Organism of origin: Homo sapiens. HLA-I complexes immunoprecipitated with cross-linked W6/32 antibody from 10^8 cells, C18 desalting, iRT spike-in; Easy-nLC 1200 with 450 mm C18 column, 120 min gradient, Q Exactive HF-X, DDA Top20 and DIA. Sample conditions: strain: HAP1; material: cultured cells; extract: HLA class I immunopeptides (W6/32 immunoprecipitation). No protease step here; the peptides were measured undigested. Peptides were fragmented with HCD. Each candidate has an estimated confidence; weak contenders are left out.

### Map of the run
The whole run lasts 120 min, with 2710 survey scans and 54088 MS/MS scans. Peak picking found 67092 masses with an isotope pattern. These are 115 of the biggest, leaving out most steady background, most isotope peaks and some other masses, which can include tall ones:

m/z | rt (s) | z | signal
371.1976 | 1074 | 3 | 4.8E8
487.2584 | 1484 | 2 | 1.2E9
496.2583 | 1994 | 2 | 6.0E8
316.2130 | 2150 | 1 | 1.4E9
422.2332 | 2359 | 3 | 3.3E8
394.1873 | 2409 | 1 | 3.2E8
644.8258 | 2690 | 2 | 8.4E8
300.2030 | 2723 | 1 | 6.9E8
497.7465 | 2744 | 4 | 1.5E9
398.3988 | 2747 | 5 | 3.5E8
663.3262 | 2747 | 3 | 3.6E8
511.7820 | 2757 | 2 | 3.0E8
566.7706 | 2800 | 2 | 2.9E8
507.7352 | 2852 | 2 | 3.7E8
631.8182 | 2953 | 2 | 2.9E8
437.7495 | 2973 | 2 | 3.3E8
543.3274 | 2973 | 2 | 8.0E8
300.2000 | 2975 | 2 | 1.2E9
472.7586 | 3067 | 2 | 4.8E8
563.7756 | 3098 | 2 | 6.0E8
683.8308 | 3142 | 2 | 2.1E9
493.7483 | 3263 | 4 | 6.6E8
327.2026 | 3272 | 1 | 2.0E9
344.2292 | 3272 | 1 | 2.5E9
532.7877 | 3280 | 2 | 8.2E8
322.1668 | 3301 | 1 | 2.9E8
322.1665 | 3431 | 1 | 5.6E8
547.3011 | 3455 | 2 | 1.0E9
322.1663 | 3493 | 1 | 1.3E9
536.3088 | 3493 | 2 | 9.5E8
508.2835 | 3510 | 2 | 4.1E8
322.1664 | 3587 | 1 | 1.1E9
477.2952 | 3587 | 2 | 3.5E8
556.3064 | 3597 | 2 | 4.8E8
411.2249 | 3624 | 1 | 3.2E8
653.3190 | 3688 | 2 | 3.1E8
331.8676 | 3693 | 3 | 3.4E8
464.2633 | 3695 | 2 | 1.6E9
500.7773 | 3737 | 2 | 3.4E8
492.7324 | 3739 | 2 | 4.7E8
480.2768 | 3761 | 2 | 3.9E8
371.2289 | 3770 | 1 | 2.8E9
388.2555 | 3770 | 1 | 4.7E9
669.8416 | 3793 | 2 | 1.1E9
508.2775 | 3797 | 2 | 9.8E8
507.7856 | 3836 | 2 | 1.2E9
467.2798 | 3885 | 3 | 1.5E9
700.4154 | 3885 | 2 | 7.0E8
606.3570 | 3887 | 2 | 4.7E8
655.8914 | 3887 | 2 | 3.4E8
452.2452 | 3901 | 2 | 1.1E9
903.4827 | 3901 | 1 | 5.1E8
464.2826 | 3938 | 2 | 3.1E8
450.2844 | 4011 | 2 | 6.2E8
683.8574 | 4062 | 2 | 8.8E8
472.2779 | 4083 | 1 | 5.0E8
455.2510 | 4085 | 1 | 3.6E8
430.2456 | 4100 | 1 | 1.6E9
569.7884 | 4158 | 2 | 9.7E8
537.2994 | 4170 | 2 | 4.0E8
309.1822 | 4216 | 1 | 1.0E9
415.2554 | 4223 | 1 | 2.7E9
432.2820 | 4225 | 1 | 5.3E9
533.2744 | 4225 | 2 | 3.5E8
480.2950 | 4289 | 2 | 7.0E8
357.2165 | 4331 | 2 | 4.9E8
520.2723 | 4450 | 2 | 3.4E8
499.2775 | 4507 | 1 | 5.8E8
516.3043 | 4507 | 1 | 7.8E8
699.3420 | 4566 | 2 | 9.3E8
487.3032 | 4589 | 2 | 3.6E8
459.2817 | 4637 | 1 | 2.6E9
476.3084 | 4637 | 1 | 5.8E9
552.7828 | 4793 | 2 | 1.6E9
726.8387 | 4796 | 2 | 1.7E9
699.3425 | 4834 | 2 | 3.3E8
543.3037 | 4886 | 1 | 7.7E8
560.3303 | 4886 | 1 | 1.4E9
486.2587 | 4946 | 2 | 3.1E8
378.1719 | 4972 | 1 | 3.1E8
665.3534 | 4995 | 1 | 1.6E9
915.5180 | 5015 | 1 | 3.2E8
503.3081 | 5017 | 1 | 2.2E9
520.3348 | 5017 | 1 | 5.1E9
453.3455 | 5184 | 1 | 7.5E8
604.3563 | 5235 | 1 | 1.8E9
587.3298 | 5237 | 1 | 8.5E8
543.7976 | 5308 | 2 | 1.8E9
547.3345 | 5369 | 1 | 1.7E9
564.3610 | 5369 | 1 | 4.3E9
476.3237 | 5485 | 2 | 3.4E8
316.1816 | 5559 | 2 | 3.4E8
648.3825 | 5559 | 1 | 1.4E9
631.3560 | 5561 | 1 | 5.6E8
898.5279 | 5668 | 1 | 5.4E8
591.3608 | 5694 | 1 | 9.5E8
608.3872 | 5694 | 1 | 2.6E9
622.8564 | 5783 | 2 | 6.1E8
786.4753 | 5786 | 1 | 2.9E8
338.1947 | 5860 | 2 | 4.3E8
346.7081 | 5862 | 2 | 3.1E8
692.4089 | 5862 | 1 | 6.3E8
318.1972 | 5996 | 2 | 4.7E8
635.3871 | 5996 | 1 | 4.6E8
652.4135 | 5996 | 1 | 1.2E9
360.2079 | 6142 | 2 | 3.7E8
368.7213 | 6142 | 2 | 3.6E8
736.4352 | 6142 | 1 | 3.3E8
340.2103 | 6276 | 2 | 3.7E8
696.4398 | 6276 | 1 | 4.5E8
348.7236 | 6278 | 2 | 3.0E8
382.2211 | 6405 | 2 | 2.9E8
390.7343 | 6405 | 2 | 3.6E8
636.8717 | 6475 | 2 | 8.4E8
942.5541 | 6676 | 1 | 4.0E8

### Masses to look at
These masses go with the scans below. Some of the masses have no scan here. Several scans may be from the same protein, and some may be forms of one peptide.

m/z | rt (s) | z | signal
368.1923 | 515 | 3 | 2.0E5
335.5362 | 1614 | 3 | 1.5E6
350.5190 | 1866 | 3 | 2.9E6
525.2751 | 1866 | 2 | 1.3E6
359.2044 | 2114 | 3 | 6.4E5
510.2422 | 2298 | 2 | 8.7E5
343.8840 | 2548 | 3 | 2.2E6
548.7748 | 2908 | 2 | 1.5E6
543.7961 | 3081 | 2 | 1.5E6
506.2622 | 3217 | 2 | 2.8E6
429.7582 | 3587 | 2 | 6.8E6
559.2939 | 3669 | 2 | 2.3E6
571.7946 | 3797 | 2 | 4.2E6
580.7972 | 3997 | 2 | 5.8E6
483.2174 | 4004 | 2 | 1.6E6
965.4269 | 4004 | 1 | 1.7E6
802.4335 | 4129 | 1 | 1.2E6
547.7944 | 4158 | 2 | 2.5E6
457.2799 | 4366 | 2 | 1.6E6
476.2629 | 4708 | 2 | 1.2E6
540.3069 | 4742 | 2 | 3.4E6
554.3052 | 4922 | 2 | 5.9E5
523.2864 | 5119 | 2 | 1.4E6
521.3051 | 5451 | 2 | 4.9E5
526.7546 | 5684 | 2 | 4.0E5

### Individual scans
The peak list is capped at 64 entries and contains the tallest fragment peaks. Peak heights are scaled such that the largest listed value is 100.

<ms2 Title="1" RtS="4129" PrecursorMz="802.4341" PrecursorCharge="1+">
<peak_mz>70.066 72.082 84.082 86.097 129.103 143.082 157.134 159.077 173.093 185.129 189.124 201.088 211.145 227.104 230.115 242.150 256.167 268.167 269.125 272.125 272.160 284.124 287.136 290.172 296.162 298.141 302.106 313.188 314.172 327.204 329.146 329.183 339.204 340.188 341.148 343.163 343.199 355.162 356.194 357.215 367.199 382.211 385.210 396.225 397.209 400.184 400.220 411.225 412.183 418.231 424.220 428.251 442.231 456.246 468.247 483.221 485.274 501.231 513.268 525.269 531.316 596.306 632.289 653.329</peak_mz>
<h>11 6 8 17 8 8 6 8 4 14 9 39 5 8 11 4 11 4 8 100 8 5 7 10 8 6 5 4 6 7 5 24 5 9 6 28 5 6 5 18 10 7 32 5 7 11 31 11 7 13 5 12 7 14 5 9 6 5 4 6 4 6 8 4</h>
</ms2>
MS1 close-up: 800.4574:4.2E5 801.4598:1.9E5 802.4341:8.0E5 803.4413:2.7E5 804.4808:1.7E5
Interpretation: AEALAGTGL, 98%
Peak assignments: 86.10 = immonium L/I, 157.13 = int AL-CO, 159.08 = int GT, 173.09 = a2, 185.13 = int AL, 189.12 = y2, 201.09 = b2, 230.12 = int AGT, 242.15 = int LAG, 256.17 = int ALA, 272.13 = b3, 272.16 = y3-H2O, 287.14 = int AGTG, 290.17 = y3, 296.16 = int EAL-H2O, 313.19 = int ALAG, 314.17 = int EAL, 329.18 = y4-H2O, 343.20 = int LAGT, 357.22 = a4, 367.20 = b4-H2O, 385.21 = b4, 400.22 = y5-H2O, 418.23 = y5, 428.25 = a5, 456.25 = b5, 485.27 = a6, 513.27 = b6, 531.32 = y6, 596.31 = b7-H2O, 653.33 = b8-H2O

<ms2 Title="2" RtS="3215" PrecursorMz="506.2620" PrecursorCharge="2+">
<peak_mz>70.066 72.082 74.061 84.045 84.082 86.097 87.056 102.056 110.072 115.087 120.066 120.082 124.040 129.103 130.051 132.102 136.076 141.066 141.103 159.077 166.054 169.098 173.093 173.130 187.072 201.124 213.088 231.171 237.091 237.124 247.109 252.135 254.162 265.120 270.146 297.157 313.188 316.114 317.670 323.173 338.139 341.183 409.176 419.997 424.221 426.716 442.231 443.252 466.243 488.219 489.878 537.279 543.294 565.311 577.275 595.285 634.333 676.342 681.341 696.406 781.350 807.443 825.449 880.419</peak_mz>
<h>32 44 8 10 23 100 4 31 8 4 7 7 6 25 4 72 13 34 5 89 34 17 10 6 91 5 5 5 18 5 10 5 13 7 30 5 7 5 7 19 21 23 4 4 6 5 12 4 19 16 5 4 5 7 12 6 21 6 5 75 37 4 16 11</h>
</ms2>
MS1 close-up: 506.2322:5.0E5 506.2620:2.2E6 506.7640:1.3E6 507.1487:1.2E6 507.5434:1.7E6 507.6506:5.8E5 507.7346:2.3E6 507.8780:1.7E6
Interpretation: GEEPRPDVL, 99%
Peak assignments: 70.07 = immonium P, 72.08 = immonium V, 84.05 = immonium E-H2O, 86.10 = immonium L/I, 102.06 = immonium E, 132.10 = y1, 159.08 = a2, 187.07 = b2, 213.09 = int PD, 231.17 = y2, 254.16 = int PR, 316.11 = b3, 443.25 = y4, 466.24 = int PRPD, 565.31 = int PRPDV, 696.41 = y6, 781.35 = b7, 807.44 = y7-H2O, 825.45 = y7, 880.42 = b8

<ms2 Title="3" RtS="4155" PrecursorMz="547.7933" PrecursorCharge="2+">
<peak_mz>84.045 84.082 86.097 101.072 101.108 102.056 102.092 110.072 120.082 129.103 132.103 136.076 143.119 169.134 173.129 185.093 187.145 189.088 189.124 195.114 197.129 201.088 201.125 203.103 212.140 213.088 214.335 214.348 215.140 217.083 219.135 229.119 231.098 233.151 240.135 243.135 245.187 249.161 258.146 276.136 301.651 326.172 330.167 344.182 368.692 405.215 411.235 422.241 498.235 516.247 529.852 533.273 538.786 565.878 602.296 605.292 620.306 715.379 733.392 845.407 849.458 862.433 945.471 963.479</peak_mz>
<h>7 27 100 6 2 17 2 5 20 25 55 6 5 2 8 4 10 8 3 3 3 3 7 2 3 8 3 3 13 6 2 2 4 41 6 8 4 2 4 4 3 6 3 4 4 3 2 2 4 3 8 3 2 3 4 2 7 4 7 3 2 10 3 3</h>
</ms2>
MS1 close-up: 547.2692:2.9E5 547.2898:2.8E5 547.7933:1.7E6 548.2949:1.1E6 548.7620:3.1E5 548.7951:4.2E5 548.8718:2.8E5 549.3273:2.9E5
Interpretation: KEFQSLETL, 99%
Peak assignments: 84.05 = immonium E-H2O, 84.08 = immonium K-NH3, 86.10 = immonium L/I, 101.07 = immonium Q, 101.11 = a1, 102.06 = immonium E, 120.08 = immonium F, 132.10 = y1, 173.13 = int SL-CO, 201.13 = int SL, 203.10 = int ET-CO, 213.09 = int ET-H2O, 215.14 = y2-H2O, 231.10 = int ET, 233.15 = y2, 240.14 = b2-H2O, 243.14 = int LE, 258.15 = b2, 276.14 = int FQ, 301.65 = b5-H2O(2+), 330.17 = int SLE, 344.18 = y3-H2O, 405.22 = b3, 516.25 = b4-NH3, 533.27 = b4, 538.79 = parent-H2O(2+), 602.30 = b5-H2O, 620.31 = b5, 715.38 = b6-H2O, 733.39 = b6, 845.41 = b7-NH3, 862.43 = b7, 945.47 = b8-H2O, 963.48 = b8

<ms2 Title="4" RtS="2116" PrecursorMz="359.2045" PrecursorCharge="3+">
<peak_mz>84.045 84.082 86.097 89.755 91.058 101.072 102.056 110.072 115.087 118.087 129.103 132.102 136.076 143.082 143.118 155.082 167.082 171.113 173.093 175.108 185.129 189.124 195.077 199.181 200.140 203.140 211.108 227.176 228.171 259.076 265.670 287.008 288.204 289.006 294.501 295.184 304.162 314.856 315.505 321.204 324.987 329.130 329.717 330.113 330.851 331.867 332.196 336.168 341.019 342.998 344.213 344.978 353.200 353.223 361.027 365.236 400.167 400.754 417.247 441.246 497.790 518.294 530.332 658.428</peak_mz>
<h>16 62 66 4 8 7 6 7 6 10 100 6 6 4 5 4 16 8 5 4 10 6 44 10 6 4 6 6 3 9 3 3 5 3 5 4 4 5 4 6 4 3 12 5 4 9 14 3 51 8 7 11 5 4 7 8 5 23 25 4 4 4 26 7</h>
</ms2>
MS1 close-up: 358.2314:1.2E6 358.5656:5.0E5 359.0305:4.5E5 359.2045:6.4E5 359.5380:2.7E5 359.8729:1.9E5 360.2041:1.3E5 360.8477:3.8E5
Interpretation: QM[Oxidation]AAKLERL, 99%
Peak assignments: 84.05 = immonium E-H2O, 84.08 = immonium K-NH3, 86.10 = immonium L/I, 101.07 = a1, 102.06 = immonium E, 132.10 = y1, 259.08 = b2-NH3, 265.67 = y4(2+), 288.20 = y2, 321.20 = y5-NH3(2+), 329.13 = b3-H2O, 329.72 = y5(2+), 330.11 = b3-NH3, 353.20 = parent-H2O(3+), 365.24 = y6(2+), 400.17 = b4-H2O, 400.75 = y7(2+), 417.25 = y3, 530.33 = y4, 658.43 = y5

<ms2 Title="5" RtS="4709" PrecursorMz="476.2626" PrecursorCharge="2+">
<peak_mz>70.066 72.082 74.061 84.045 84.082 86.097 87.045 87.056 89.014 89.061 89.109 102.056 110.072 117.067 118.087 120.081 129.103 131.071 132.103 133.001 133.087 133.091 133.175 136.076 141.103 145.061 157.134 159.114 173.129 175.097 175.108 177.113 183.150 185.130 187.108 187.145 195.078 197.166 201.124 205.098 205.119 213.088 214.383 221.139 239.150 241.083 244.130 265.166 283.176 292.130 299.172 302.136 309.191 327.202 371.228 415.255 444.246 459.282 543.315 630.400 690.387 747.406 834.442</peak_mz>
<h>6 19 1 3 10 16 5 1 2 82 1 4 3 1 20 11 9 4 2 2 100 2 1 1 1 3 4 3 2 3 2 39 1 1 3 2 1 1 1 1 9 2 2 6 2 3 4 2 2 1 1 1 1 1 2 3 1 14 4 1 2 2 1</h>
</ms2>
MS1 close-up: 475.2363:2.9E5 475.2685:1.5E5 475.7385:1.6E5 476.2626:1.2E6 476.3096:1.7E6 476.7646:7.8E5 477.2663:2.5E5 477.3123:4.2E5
Interpretation: KLSDVFGSV, 99%
Peak assignments: 72.08 = immonium V, 84.08 = immonium K-NH3, 86.10 = immonium L/I, 118.09 = y1, 120.08 = immonium F, 187.11 = y2-H2O, 205.12 = y2, 244.13 = y3-H2O, 292.13 = int FGS, 302.14 = int SDV, 444.25 = b4, 543.32 = b5, 690.39 = b6, 747.41 = b7, 834.44 = b8

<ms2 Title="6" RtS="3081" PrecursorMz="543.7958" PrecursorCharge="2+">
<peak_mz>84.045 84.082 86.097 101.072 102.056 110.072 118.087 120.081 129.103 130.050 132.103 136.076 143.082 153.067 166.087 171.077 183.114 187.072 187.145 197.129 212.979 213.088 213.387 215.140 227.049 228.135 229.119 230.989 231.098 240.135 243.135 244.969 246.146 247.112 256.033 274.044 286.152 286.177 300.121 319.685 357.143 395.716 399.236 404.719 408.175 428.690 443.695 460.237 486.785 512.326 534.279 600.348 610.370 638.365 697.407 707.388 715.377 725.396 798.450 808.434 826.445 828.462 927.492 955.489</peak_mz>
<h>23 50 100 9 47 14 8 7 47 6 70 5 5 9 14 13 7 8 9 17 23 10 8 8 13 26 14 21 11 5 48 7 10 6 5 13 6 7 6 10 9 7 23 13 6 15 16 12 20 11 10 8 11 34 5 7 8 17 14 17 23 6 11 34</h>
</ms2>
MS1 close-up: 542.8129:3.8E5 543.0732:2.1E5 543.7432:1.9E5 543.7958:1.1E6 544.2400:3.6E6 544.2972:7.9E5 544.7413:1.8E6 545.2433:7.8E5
Interpretation: ELRIQGEEI, 99%
Peak assignments: 84.05 = immonium E-H2O, 86.10 = immonium L/I, 101.07 = immonium Q, 102.06 = a1, 132.10 = y1, 215.14 = a2, 243.14 = b2, 399.24 = b3, 404.72 = b7-H2O(2+), 512.33 = b4, 697.41 = b6, 798.45 = a7, 808.43 = b7-H2O, 826.45 = b7, 927.49 = a8, 955.49 = b8

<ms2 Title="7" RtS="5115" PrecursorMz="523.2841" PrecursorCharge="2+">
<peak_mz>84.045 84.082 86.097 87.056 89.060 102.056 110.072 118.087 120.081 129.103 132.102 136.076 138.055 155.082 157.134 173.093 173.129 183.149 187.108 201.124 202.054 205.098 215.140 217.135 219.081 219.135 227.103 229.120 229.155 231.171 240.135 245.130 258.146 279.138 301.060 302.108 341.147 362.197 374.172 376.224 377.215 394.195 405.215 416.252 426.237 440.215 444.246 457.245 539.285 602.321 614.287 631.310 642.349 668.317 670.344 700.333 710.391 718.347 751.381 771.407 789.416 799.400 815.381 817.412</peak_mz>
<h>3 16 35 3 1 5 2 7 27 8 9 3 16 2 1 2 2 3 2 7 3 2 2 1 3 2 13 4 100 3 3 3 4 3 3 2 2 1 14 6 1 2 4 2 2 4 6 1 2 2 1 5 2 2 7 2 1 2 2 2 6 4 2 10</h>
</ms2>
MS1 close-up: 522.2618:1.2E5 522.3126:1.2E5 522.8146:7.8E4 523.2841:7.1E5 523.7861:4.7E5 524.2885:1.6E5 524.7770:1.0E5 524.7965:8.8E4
Interpretation: KESVPEFPL, 99%
Peak assignments: 84.05 = immonium E-H2O, 84.08 = immonium K-NH3, 86.10 = immonium L/I, 102.06 = immonium E, 120.08 = immonium F, 132.10 = y1, 187.11 = int SV, 217.14 = int FP-CO, 227.10 = int PE, 229.16 = y2, 240.14 = b2-H2O, 245.13 = int FP, 258.15 = b2, 374.17 = int PEF, 376.22 = y3, 416.25 = a4, 426.24 = b4-H2O, 444.25 = b4, 602.32 = y5, 642.35 = a6, 670.34 = b6, 789.42 = a7, 799.40 = b7-H2O, 817.41 = b7

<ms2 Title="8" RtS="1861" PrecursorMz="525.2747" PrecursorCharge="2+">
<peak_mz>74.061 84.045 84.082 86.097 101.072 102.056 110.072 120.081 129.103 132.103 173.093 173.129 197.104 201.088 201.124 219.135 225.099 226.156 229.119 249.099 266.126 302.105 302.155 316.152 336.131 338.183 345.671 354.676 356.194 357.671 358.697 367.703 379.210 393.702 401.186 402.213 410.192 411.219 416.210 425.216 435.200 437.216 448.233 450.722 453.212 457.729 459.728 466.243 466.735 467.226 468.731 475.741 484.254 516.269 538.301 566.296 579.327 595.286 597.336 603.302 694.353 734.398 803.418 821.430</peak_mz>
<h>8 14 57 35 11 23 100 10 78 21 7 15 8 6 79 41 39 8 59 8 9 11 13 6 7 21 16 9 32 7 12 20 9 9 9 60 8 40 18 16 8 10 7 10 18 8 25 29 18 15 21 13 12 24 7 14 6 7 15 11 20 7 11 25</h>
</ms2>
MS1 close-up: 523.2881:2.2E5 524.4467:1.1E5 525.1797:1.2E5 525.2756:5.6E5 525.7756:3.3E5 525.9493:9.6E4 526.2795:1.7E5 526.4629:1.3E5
Interpretation: VESHIQHSL, 99%
Peak assignments: 84.05 = immonium E-H2O, 86.10 = immonium L/I, 101.07 = immonium Q, 102.06 = immonium E, 110.07 = immonium H, 132.10 = y1, 197.10 = int SH-CO, 201.12 = a2, 219.14 = y2, 225.10 = int SH, 229.12 = b2, 266.13 = int QH, 316.15 = b3, 338.18 = y3-H2O, 356.19 = y3, 358.70 = y6-H2O(2+), 367.70 = y6(2+), 379.21 = int HIQ, 402.21 = y7-H2O(2+), 411.22 = y7(2+), 416.21 = b7(2+), 425.22 = a4, 435.20 = b4-H2O, 450.72 = b8-H2O(2+), 453.21 = b4, 459.73 = b8(2+), 466.24 = y4-H2O, 466.74 = y8-H2O(2+), 467.23 = y4-NH3, 475.74 = y8(2+), 484.25 = y4, 516.27 = parent-H2O(2+), 538.30 = a5, 566.30 = b5, 579.33 = y5-H2O, 597.34 = y5, 694.35 = b6, 734.40 = y6, 803.42 = y7-H2O, 821.43 = y7

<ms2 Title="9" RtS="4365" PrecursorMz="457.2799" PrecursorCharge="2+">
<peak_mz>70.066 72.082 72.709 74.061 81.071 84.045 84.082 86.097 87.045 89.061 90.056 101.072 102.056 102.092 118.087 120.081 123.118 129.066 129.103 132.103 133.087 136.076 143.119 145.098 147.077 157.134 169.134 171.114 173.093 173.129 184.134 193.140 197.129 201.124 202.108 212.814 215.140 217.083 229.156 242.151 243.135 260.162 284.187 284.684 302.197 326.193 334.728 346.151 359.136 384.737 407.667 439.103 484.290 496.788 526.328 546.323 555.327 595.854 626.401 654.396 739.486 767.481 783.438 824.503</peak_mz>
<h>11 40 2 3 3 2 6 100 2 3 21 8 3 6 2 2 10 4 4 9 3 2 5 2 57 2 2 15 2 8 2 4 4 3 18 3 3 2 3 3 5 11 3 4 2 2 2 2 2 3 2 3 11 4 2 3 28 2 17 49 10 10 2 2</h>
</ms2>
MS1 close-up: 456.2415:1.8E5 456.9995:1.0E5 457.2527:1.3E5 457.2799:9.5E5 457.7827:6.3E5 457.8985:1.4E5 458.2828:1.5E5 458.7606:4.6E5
Interpretation: RLVDAVLGA, 95%
Peak assignments: 72.08 = immonium V, 86.10 = immonium L/I, 90.06 = y1, 129.07 = y2-H2O, 143.12 = int AV-CO, 147.08 = y2, 171.11 = int AV, 242.15 = y3-H2O, 260.16 = y3, 484.29 = b4, 555.33 = b5, 626.40 = a6, 654.40 = b6, 739.49 = a7, 767.48 = b7, 824.50 = b8

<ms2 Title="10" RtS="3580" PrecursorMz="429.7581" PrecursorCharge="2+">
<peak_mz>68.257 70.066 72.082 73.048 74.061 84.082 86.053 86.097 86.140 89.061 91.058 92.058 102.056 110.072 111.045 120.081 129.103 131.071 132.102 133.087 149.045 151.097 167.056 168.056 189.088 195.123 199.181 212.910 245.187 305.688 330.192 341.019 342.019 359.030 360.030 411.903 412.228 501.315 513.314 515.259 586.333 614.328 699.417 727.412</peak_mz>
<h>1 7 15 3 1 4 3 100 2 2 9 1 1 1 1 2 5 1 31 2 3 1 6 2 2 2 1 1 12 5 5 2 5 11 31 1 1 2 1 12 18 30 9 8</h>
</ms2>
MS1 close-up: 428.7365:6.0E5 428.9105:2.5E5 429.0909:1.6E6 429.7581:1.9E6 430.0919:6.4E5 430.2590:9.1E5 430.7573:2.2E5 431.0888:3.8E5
Interpretation: REATGVLL, 65%
Peak assignments: 72.08 = immonium V, 74.06 = immonium T, 86.10 = immonium L/I, 102.06 = immonium E, 132.10 = y1, 245.19 = y2, 515.26 = b5, 586.33 = a6, 614.33 = b6, 699.42 = a7, 727.41 = b7

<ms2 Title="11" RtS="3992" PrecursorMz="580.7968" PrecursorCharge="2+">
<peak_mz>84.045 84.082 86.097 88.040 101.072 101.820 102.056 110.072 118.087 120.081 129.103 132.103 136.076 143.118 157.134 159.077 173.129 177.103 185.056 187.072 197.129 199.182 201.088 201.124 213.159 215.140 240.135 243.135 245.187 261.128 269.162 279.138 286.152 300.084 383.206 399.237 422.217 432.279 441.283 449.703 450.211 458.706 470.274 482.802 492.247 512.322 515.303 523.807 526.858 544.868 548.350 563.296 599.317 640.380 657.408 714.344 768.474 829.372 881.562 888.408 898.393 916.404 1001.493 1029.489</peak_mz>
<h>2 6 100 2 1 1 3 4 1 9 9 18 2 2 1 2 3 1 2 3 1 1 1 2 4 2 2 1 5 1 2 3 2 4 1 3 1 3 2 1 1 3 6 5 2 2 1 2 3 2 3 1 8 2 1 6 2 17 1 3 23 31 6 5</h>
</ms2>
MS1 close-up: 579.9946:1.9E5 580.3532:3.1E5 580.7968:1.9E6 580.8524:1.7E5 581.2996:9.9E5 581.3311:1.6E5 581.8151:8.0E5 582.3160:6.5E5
Interpretation: RELAEDDSIL, 99%
Peak assignments: 84.05 = immonium E-H2O, 86.10 = immonium L/I, 88.04 = immonium D, 102.06 = immonium E, 132.10 = y1, 173.13 = int SI-CO, 201.09 = int AE, 201.12 = int SI, 215.14 = int EL-CO, 243.14 = int EL, 245.19 = y2, 286.15 = b2, 399.24 = b3, 449.70 = b8-H2O(2+), 458.71 = b8(2+), 470.27 = b4, 599.32 = b5, 714.34 = b6, 829.37 = b7, 888.41 = a8, 898.39 = b8-H2O, 916.40 = b8, 1001.49 = a9, 1029.49 = b9

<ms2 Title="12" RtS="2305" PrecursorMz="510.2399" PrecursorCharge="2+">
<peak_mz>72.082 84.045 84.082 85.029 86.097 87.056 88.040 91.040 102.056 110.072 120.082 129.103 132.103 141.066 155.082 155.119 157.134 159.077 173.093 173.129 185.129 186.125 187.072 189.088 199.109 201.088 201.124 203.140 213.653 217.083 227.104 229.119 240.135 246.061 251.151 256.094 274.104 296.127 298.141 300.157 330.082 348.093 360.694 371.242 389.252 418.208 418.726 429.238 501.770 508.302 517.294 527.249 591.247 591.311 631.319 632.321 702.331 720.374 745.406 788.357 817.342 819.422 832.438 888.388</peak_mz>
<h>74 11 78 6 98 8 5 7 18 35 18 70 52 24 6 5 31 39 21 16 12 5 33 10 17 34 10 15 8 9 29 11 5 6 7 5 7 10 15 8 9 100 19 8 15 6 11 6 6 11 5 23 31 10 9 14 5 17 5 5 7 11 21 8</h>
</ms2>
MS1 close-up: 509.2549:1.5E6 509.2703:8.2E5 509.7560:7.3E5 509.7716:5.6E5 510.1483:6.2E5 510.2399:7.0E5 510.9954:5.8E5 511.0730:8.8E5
Interpretation: KEDAM[Oxidation]PEAL, 85%
Peak assignments: 84.05 = immonium E-H2O, 84.08 = immonium K-NH3, 86.10 = immonium L/I, 88.04 = immonium D, 102.06 = immonium E, 132.10 = y1, 185.13 = y2-H2O, 203.14 = y2, 240.14 = b2-H2O, 296.13 = b5(2+), 429.24 = y4, 527.25 = b5-CH4SO, 591.25 = b5, 817.34 = b7, 888.39 = b8

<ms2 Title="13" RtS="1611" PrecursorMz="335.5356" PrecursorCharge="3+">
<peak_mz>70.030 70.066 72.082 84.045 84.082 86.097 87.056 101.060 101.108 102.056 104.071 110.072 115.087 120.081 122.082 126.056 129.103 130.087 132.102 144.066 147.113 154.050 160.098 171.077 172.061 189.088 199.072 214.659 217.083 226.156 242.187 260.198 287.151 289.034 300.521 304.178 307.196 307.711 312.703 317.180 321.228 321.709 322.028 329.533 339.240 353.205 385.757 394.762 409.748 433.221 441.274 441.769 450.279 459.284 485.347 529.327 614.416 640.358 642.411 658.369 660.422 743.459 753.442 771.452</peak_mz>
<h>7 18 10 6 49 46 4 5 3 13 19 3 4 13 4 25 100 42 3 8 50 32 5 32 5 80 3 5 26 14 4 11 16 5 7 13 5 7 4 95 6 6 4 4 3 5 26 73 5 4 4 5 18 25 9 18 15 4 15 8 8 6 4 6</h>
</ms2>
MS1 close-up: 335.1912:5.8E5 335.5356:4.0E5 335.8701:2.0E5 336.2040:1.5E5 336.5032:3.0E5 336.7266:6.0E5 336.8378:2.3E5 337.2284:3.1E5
Interpretation: SEFRPKIK, 99%
Peak assignments: 70.07 = immonium P, 84.05 = immonium E-H2O, 84.08 = immonium K-NH3, 86.10 = immonium L/I, 101.11 = immonium K, 102.06 = immonium E, 120.08 = immonium F, 129.10 = y1-H2O, 130.09 = y1-NH3, 147.11 = y1, 189.09 = a2, 199.07 = b2-H2O, 217.08 = b2, 242.19 = y2-H2O, 260.20 = y2, 321.23 = y5(2+), 329.53 = parent-H2O(3+), 339.24 = int PKI, 394.76 = y6(2+), 433.22 = int EFR, 450.28 = y7-H2O(2+), 459.28 = y7(2+), 485.35 = y4, 529.33 = int FRPK

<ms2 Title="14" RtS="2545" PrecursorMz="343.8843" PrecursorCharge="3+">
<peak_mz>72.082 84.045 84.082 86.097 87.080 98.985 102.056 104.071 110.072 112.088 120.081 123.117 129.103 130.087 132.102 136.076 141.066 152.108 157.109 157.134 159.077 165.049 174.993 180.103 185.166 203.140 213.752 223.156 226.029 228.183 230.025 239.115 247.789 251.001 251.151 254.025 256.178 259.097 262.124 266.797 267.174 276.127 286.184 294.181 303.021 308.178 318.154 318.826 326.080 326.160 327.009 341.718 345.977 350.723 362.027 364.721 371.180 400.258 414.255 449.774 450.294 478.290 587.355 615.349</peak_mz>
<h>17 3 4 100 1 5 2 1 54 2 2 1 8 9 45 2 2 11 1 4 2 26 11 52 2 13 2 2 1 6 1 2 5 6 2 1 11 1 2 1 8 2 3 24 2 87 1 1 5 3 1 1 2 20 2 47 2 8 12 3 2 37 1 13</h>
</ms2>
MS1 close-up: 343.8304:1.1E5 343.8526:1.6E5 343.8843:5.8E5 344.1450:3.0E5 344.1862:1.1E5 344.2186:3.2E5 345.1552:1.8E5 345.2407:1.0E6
Interpretation: RLAHHLVAL, 99%
Peak assignments: 72.08 = immonium V, 86.10 = immonium L/I, 110.07 = immonium H, 112.09 = immonium R-NH3, 132.10 = y1, 203.14 = y2, 223.16 = int HL-CO, 251.15 = int HL, 308.18 = b5(2+), 364.72 = b6(2+), 414.26 = b7(2+), 449.77 = b8(2+), 450.29 = a4, 478.29 = b4, 587.36 = a5, 615.35 = b5

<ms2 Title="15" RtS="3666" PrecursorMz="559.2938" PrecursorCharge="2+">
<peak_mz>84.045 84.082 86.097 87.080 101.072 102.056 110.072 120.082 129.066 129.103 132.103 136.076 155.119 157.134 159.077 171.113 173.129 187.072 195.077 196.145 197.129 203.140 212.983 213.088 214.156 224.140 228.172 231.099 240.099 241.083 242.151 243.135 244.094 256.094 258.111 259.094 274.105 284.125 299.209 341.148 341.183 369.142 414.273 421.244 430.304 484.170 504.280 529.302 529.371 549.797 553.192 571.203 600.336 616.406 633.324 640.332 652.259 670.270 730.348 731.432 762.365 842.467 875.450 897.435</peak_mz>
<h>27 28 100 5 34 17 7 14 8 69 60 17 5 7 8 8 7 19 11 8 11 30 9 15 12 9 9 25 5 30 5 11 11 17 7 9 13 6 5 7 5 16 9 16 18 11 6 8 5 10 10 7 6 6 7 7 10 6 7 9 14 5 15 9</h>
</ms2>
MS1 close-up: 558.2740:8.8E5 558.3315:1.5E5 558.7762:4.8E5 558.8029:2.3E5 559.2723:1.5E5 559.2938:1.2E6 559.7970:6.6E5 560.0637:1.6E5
Interpretation: EEQDSVKVAL, 99%
Peak assignments: 84.05 = immonium E-H2O, 84.08 = immonium K-NH3, 86.10 = immonium L/I, 101.07 = immonium Q, 102.06 = a1, 132.10 = y1, 171.11 = int VA, 203.14 = y2, 228.17 = int VK, 231.10 = a2, 240.10 = int EQ-H2O, 241.08 = b2-H2O, 244.09 = int QD, 258.11 = int EQ, 259.09 = b2, 299.21 = int KVA, 369.14 = b3-H2O, 414.27 = int SVKV, 421.24 = y8-H2O(2+), 430.30 = y4, 484.17 = b4-H2O, 529.37 = y5, 571.20 = b5-H2O, 616.41 = y6, 670.27 = b6-H2O, 731.43 = y7, 842.47 = y8-NH3, 897.44 = b8-H2O

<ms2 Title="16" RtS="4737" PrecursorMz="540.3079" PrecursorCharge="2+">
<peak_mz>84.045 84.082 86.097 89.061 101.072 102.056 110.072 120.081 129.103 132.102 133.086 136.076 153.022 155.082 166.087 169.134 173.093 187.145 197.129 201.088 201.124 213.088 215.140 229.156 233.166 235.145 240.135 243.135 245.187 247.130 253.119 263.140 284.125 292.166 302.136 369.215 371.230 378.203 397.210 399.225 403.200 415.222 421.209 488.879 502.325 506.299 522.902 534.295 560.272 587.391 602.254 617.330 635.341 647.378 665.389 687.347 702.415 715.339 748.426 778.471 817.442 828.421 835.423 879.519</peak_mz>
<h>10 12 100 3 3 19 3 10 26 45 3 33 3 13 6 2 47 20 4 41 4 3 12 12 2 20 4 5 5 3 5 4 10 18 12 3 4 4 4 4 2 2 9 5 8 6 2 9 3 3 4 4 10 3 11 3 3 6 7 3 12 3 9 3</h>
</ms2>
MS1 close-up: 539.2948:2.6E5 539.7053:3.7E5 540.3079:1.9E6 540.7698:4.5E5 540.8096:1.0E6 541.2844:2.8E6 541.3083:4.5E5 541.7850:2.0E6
Interpretation: AETLYKEIL, 95%
Peak assignments: 84.05 = immonium E-H2O, 84.08 = immonium K-NH3, 86.10 = immonium L/I, 102.06 = immonium E, 132.10 = y1, 136.08 = immonium Y, 173.09 = a2, 187.15 = int TL-CO, 197.13 = int TL-H2O, 201.09 = b2, 215.14 = int TL, 243.14 = int EI, 245.19 = y2, 284.13 = b3-H2O, 292.17 = int YK, 302.14 = b3, 371.23 = int KEI, 378.20 = int TLY, 397.21 = b4-H2O, 403.20 = int YKE-H2O, 415.22 = b4, 421.21 = int YKE, 502.33 = y4, 506.30 = int TLYK, 534.30 = int LYKE, 560.27 = b5-H2O, 647.38 = y5-H2O, 665.39 = y5, 778.47 = y6, 835.42 = b7, 879.52 = y7

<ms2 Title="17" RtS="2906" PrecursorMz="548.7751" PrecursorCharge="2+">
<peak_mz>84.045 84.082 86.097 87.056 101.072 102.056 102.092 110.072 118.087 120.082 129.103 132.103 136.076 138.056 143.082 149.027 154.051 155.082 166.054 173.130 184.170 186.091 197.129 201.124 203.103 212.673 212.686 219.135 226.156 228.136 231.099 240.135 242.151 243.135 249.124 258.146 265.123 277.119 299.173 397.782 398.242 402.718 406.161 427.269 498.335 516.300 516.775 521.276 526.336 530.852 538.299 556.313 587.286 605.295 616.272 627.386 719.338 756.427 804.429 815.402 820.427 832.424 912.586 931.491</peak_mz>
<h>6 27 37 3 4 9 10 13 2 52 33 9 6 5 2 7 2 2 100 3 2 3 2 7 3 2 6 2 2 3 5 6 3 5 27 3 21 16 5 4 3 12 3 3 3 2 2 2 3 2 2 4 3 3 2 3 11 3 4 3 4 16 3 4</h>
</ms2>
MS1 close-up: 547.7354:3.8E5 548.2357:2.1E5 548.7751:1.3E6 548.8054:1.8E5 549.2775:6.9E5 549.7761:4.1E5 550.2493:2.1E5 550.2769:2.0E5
Interpretation: FEEKANIVM[Oxidation], 99%
Peak assignments: 84.05 = immonium E-H2O, 84.08 = immonium K-NH3, 86.10 = immonium L/I, 87.06 = immonium N, 102.06 = immonium E, 120.08 = immonium F, 166.05 = y1, 201.12 = y2-CH4SO, 228.14 = int NI, 240.14 = int EK-H2O, 249.12 = a2, 258.15 = int EK, 265.12 = y2, 277.12 = b2, 299.17 = int ANI, 398.24 = int ANIV, 406.16 = b3, 427.27 = int KANI, 516.78 = parent-CH4SO(2+), 587.29 = b5-H2O, 605.30 = b5, 627.39 = y6-CH4SO, 719.34 = b6, 756.43 = y7-CH4SO, 804.43 = a7, 815.40 = b7-NH3, 820.43 = y7, 832.42 = b7, 931.49 = b8

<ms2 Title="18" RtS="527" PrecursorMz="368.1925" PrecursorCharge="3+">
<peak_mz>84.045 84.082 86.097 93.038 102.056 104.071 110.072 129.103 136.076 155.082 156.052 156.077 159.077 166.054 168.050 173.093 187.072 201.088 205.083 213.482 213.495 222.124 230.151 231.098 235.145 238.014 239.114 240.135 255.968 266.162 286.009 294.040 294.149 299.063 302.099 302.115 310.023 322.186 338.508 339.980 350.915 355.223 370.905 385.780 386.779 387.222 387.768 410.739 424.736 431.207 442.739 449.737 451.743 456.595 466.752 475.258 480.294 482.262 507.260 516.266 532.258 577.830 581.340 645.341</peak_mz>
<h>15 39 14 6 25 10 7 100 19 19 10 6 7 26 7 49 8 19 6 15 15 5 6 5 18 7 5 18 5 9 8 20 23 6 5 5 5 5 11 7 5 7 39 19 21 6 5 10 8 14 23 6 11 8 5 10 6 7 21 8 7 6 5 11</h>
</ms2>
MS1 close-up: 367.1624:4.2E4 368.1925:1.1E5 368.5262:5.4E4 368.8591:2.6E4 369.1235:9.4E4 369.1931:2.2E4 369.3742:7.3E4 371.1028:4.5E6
Interpretation: AEEKLTHKM[Oxidation], 99%
Peak assignments: 84.05 = immonium E-H2O, 84.08 = immonium K-NH3, 86.10 = immonium L/I, 102.06 = immonium E, 110.07 = immonium H, 166.05 = y1, 173.09 = a2, 201.09 = b2, 230.15 = y2-CH4SO, 294.15 = y2, 355.22 = y6-CH4SO(2+), 387.22 = y6(2+), 431.21 = y3, 442.74 = y7-H2O(2+), 451.74 = y7(2+), 480.29 = int KLTH, 507.26 = y8-H2O(2+), 516.27 = y8(2+), 532.26 = y4, 581.34 = y5-CH4SO, 645.34 = y5

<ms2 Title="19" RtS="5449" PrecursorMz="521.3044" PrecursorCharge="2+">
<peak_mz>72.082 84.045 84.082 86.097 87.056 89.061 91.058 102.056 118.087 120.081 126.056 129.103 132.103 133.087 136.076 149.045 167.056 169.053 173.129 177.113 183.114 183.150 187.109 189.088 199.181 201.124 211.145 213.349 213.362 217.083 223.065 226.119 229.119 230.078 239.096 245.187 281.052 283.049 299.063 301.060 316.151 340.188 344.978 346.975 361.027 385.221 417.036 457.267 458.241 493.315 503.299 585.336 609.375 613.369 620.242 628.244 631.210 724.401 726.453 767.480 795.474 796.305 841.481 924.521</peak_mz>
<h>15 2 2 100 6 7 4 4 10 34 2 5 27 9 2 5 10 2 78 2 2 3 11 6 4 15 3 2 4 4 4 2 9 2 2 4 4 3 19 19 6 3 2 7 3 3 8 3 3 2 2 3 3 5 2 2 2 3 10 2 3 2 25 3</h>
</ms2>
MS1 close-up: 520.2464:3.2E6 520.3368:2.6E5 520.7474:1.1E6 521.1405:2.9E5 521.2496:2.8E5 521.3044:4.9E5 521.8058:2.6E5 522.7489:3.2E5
Interpretation: SLDLRPLEV, 99%
Peak assignments: 72.08 = immonium V, 84.05 = immonium E-H2O, 86.10 = immonium L/I, 102.06 = immonium E, 118.09 = y1, 173.13 = a2, 183.11 = b2-H2O, 183.15 = int PL-CO, 201.12 = b2, 211.15 = int PL, 229.12 = y2-H2O, 316.15 = b3, 340.19 = int PLE, 385.22 = int DLR, 457.27 = y4, 585.34 = b5, 613.37 = y5, 726.45 = y6, 767.48 = a7, 795.47 = b7, 841.48 = y7, 924.52 = b8

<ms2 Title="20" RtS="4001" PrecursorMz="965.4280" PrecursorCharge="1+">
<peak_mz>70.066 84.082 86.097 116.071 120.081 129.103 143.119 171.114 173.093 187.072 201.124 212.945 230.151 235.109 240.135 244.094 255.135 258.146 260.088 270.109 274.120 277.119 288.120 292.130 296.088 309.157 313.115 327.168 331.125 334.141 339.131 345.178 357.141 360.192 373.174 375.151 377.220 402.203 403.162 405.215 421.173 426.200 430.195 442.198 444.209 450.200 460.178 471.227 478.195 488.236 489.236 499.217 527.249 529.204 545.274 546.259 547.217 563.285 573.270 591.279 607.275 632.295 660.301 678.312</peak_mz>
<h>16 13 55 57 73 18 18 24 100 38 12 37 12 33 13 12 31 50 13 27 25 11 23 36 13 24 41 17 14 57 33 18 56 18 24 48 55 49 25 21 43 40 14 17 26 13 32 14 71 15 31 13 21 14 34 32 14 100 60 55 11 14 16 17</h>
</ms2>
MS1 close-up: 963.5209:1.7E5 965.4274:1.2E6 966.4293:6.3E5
Interpretation: GEFSGISDGP, 99%
Peak assignments: 70.07 = immonium P, 86.10 = immonium L/I, 116.07 = y1, 120.08 = immonium F, 143.12 = int GI-CO, 171.11 = int GI, 173.09 = y2, 187.07 = b2, 201.12 = int IS, 235.11 = int FS, 240.14 = int SGI-H2O, 258.15 = int SGI, 260.09 = int SDG, 270.11 = y3-H2O, 274.12 = int FSG-H2O, 277.12 = int EF, 288.12 = y3, 292.13 = int FSG, 334.14 = b3, 345.18 = int SGIS, 357.14 = y4-H2O, 373.17 = int GISD, 375.15 = y4, 405.22 = int FSGI, 421.17 = b4, 450.20 = a5, 478.20 = b5, 488.24 = y5, 527.25 = y6-H2O, 563.29 = a6, 573.27 = b6-H2O, 591.28 = b6, 632.30 = y7, 660.30 = b7-H2O, 678.31 = b7

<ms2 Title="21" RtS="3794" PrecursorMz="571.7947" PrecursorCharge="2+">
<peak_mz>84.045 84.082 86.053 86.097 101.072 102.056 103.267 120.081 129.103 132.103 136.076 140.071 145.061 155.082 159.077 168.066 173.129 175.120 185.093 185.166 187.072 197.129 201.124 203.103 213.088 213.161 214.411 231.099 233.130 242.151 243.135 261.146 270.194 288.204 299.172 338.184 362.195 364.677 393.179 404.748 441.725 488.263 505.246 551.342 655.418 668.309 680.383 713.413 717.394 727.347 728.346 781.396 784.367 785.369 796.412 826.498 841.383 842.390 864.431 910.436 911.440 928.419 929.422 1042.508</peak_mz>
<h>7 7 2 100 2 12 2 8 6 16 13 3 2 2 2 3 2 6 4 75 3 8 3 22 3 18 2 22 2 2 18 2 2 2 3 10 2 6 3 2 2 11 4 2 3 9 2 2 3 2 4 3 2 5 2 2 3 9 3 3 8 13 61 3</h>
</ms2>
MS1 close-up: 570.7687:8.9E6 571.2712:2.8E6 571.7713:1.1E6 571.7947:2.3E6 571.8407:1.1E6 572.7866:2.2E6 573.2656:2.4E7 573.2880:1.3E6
Interpretation: KM[Oxidation]TQYITEL, 99%
Peak assignments: 84.05 = immonium E-H2O, 84.08 = immonium K-NH3, 86.10 = immonium L/I, 101.07 = immonium Q, 102.06 = immonium E, 132.10 = y1, 136.08 = immonium Y, 243.14 = y2-H2O, 261.15 = y2, 362.20 = y3, 393.18 = int TQY, 441.73 = b7(2+), 505.25 = b4, 668.31 = b5, 717.39 = b6-CH4SO, 781.40 = b6, 864.43 = b7-H2O

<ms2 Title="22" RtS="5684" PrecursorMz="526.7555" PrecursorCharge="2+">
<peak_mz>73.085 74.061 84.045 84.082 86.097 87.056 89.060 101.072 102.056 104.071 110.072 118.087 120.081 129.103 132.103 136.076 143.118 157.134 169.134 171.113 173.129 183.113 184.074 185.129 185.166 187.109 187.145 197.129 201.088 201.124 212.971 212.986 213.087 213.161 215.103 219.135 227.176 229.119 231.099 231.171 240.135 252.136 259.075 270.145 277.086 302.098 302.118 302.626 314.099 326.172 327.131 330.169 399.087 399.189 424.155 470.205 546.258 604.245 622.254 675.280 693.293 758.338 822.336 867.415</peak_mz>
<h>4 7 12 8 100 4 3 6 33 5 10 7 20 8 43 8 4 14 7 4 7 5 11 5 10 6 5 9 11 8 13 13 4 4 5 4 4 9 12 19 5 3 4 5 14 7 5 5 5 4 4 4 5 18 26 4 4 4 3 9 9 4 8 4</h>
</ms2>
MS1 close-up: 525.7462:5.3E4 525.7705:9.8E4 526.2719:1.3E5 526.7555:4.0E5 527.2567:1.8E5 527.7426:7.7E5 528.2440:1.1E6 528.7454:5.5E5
Interpretation: M[Oxidation]EFPTAEVL, 99%
Peak assignments: 74.06 = immonium T, 84.05 = immonium E-H2O, 86.10 = immonium L/I, 102.06 = immonium E, 120.08 = immonium F, 132.10 = y1, 201.09 = int AE, 201.12 = int EV-CO, 213.09 = b2-CH4SO, 213.16 = y2-H2O, 229.12 = int EV, 231.17 = y2, 252.14 = int PTA-H2O, 259.08 = b2-H2O, 270.15 = int PTA, 277.09 = b2, 399.19 = int PTAE, 424.16 = b3, 604.25 = b5-H2O, 622.25 = b5, 675.28 = b6-H2O, 693.29 = b6, 758.34 = b7-CH4SO, 822.34 = b7

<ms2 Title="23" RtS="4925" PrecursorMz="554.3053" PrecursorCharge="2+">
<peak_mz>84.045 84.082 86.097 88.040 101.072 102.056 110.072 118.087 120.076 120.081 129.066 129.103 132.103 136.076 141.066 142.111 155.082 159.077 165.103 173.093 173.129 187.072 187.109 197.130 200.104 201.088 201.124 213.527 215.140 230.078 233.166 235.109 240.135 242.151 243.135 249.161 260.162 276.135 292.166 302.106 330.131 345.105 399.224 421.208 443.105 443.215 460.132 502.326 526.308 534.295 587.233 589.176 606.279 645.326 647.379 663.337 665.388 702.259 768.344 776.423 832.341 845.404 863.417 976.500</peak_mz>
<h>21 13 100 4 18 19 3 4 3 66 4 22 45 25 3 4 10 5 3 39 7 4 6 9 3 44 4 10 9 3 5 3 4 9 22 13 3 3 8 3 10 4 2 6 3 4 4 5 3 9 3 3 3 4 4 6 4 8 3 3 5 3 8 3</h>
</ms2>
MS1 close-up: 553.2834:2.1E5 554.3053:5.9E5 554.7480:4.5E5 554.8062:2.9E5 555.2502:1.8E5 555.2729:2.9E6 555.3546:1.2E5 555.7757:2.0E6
Interpretation: AEELYKEIL, 99%
Peak assignments: 84.05 = immonium E-H2O, 84.08 = immonium K-NH3, 86.10 = immonium L/I, 102.06 = immonium E, 132.10 = y1, 136.08 = immonium Y, 173.09 = a2, 201.09 = b2, 215.14 = int EL-CO, 243.14 = int EL, 292.17 = int YK, 330.13 = b3, 421.21 = int YKE, 443.22 = b4, 502.33 = y4, 534.30 = int ELYK, 606.28 = b5, 647.38 = y5-H2O, 665.39 = y5, 845.40 = b7-H2O, 863.42 = b7, 976.50 = b8

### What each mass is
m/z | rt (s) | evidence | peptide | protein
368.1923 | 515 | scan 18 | AEEKLTHKM[Oxidation] | STMN1
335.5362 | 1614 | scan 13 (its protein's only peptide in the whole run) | SEFRPKIK | HMGB3 (rests on one peptide)
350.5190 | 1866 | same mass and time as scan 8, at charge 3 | VESHIQHSL | ZSWIM1
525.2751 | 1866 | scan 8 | VESHIQHSL | ZSWIM1
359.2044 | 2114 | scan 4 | QM[Oxidation]AAKLERL | STMN1
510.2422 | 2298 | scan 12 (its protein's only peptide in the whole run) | KEDAM[Oxidation]PEAL | FARP1 (rests on one peptide)
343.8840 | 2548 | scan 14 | RLAHHLVAL | MCM4
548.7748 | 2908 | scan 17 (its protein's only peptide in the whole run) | FEEKANIVM[Oxidation] | MYLK (rests on one peptide)
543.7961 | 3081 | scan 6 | ELRIQGEEI | HSPG2
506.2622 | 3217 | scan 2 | GEEPRPDVL | REXO1
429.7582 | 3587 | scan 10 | REATGVLL (uncertain) | SUPT5H, if the peptide is right
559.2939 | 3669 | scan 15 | EEQDSVKVAL | CLPTM1
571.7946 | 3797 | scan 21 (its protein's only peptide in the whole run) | KM[Oxidation]TQYITEL | ARNT2 (rests on one peptide)
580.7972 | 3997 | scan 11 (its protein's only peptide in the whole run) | RELAEDDSIL | ATP5ME (rests on one peptide)
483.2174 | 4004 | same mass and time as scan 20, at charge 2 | GEFSGISDGP | PARN
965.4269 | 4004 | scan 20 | GEFSGISDGP | PARN
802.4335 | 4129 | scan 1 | AEALAGTGL | HDAC6
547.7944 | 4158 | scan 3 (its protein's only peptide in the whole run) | KEFQSLETL | LRIG3 (rests on one peptide)
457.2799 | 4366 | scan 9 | RLVDAVLGA | HDAC6
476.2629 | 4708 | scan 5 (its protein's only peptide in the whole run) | KLSDVFGSV | GTF3C4 (rests on one peptide)
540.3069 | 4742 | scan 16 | AETLYKEIL | KLC1 (or a close relative)
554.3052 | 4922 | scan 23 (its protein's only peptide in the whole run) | AEELYKEIL | KLC3 (rests on one peptide)
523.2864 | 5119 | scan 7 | KESVPEFPL | STMN1
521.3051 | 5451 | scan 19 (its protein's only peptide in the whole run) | SLDLRPLEV | ACHE (rests on one peptide)
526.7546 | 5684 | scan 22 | M[Oxidation]EFPTAEVL | ZSWIM1

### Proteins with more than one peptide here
- Scans 1 and 9: 2 peptides of Protein deacetylase HDAC6 (HDAC6, Q9UBN7). These scans cover residues 80-88 and 193-201 of its 1215 residues.
- Scans 4, 7 and 18: 3 peptides of Stathmin (STMN1, P16949). These scans cover residues 29-37, 97-105 and 115-123 of its 149 residues.
- Scans 8 and 22: 2 peptides of Zinc finger SWIM domain-containing protein 1 (ZSWIM1, Q9BR11). These scans cover residues 159-167 and 322-330 of its 485 residues.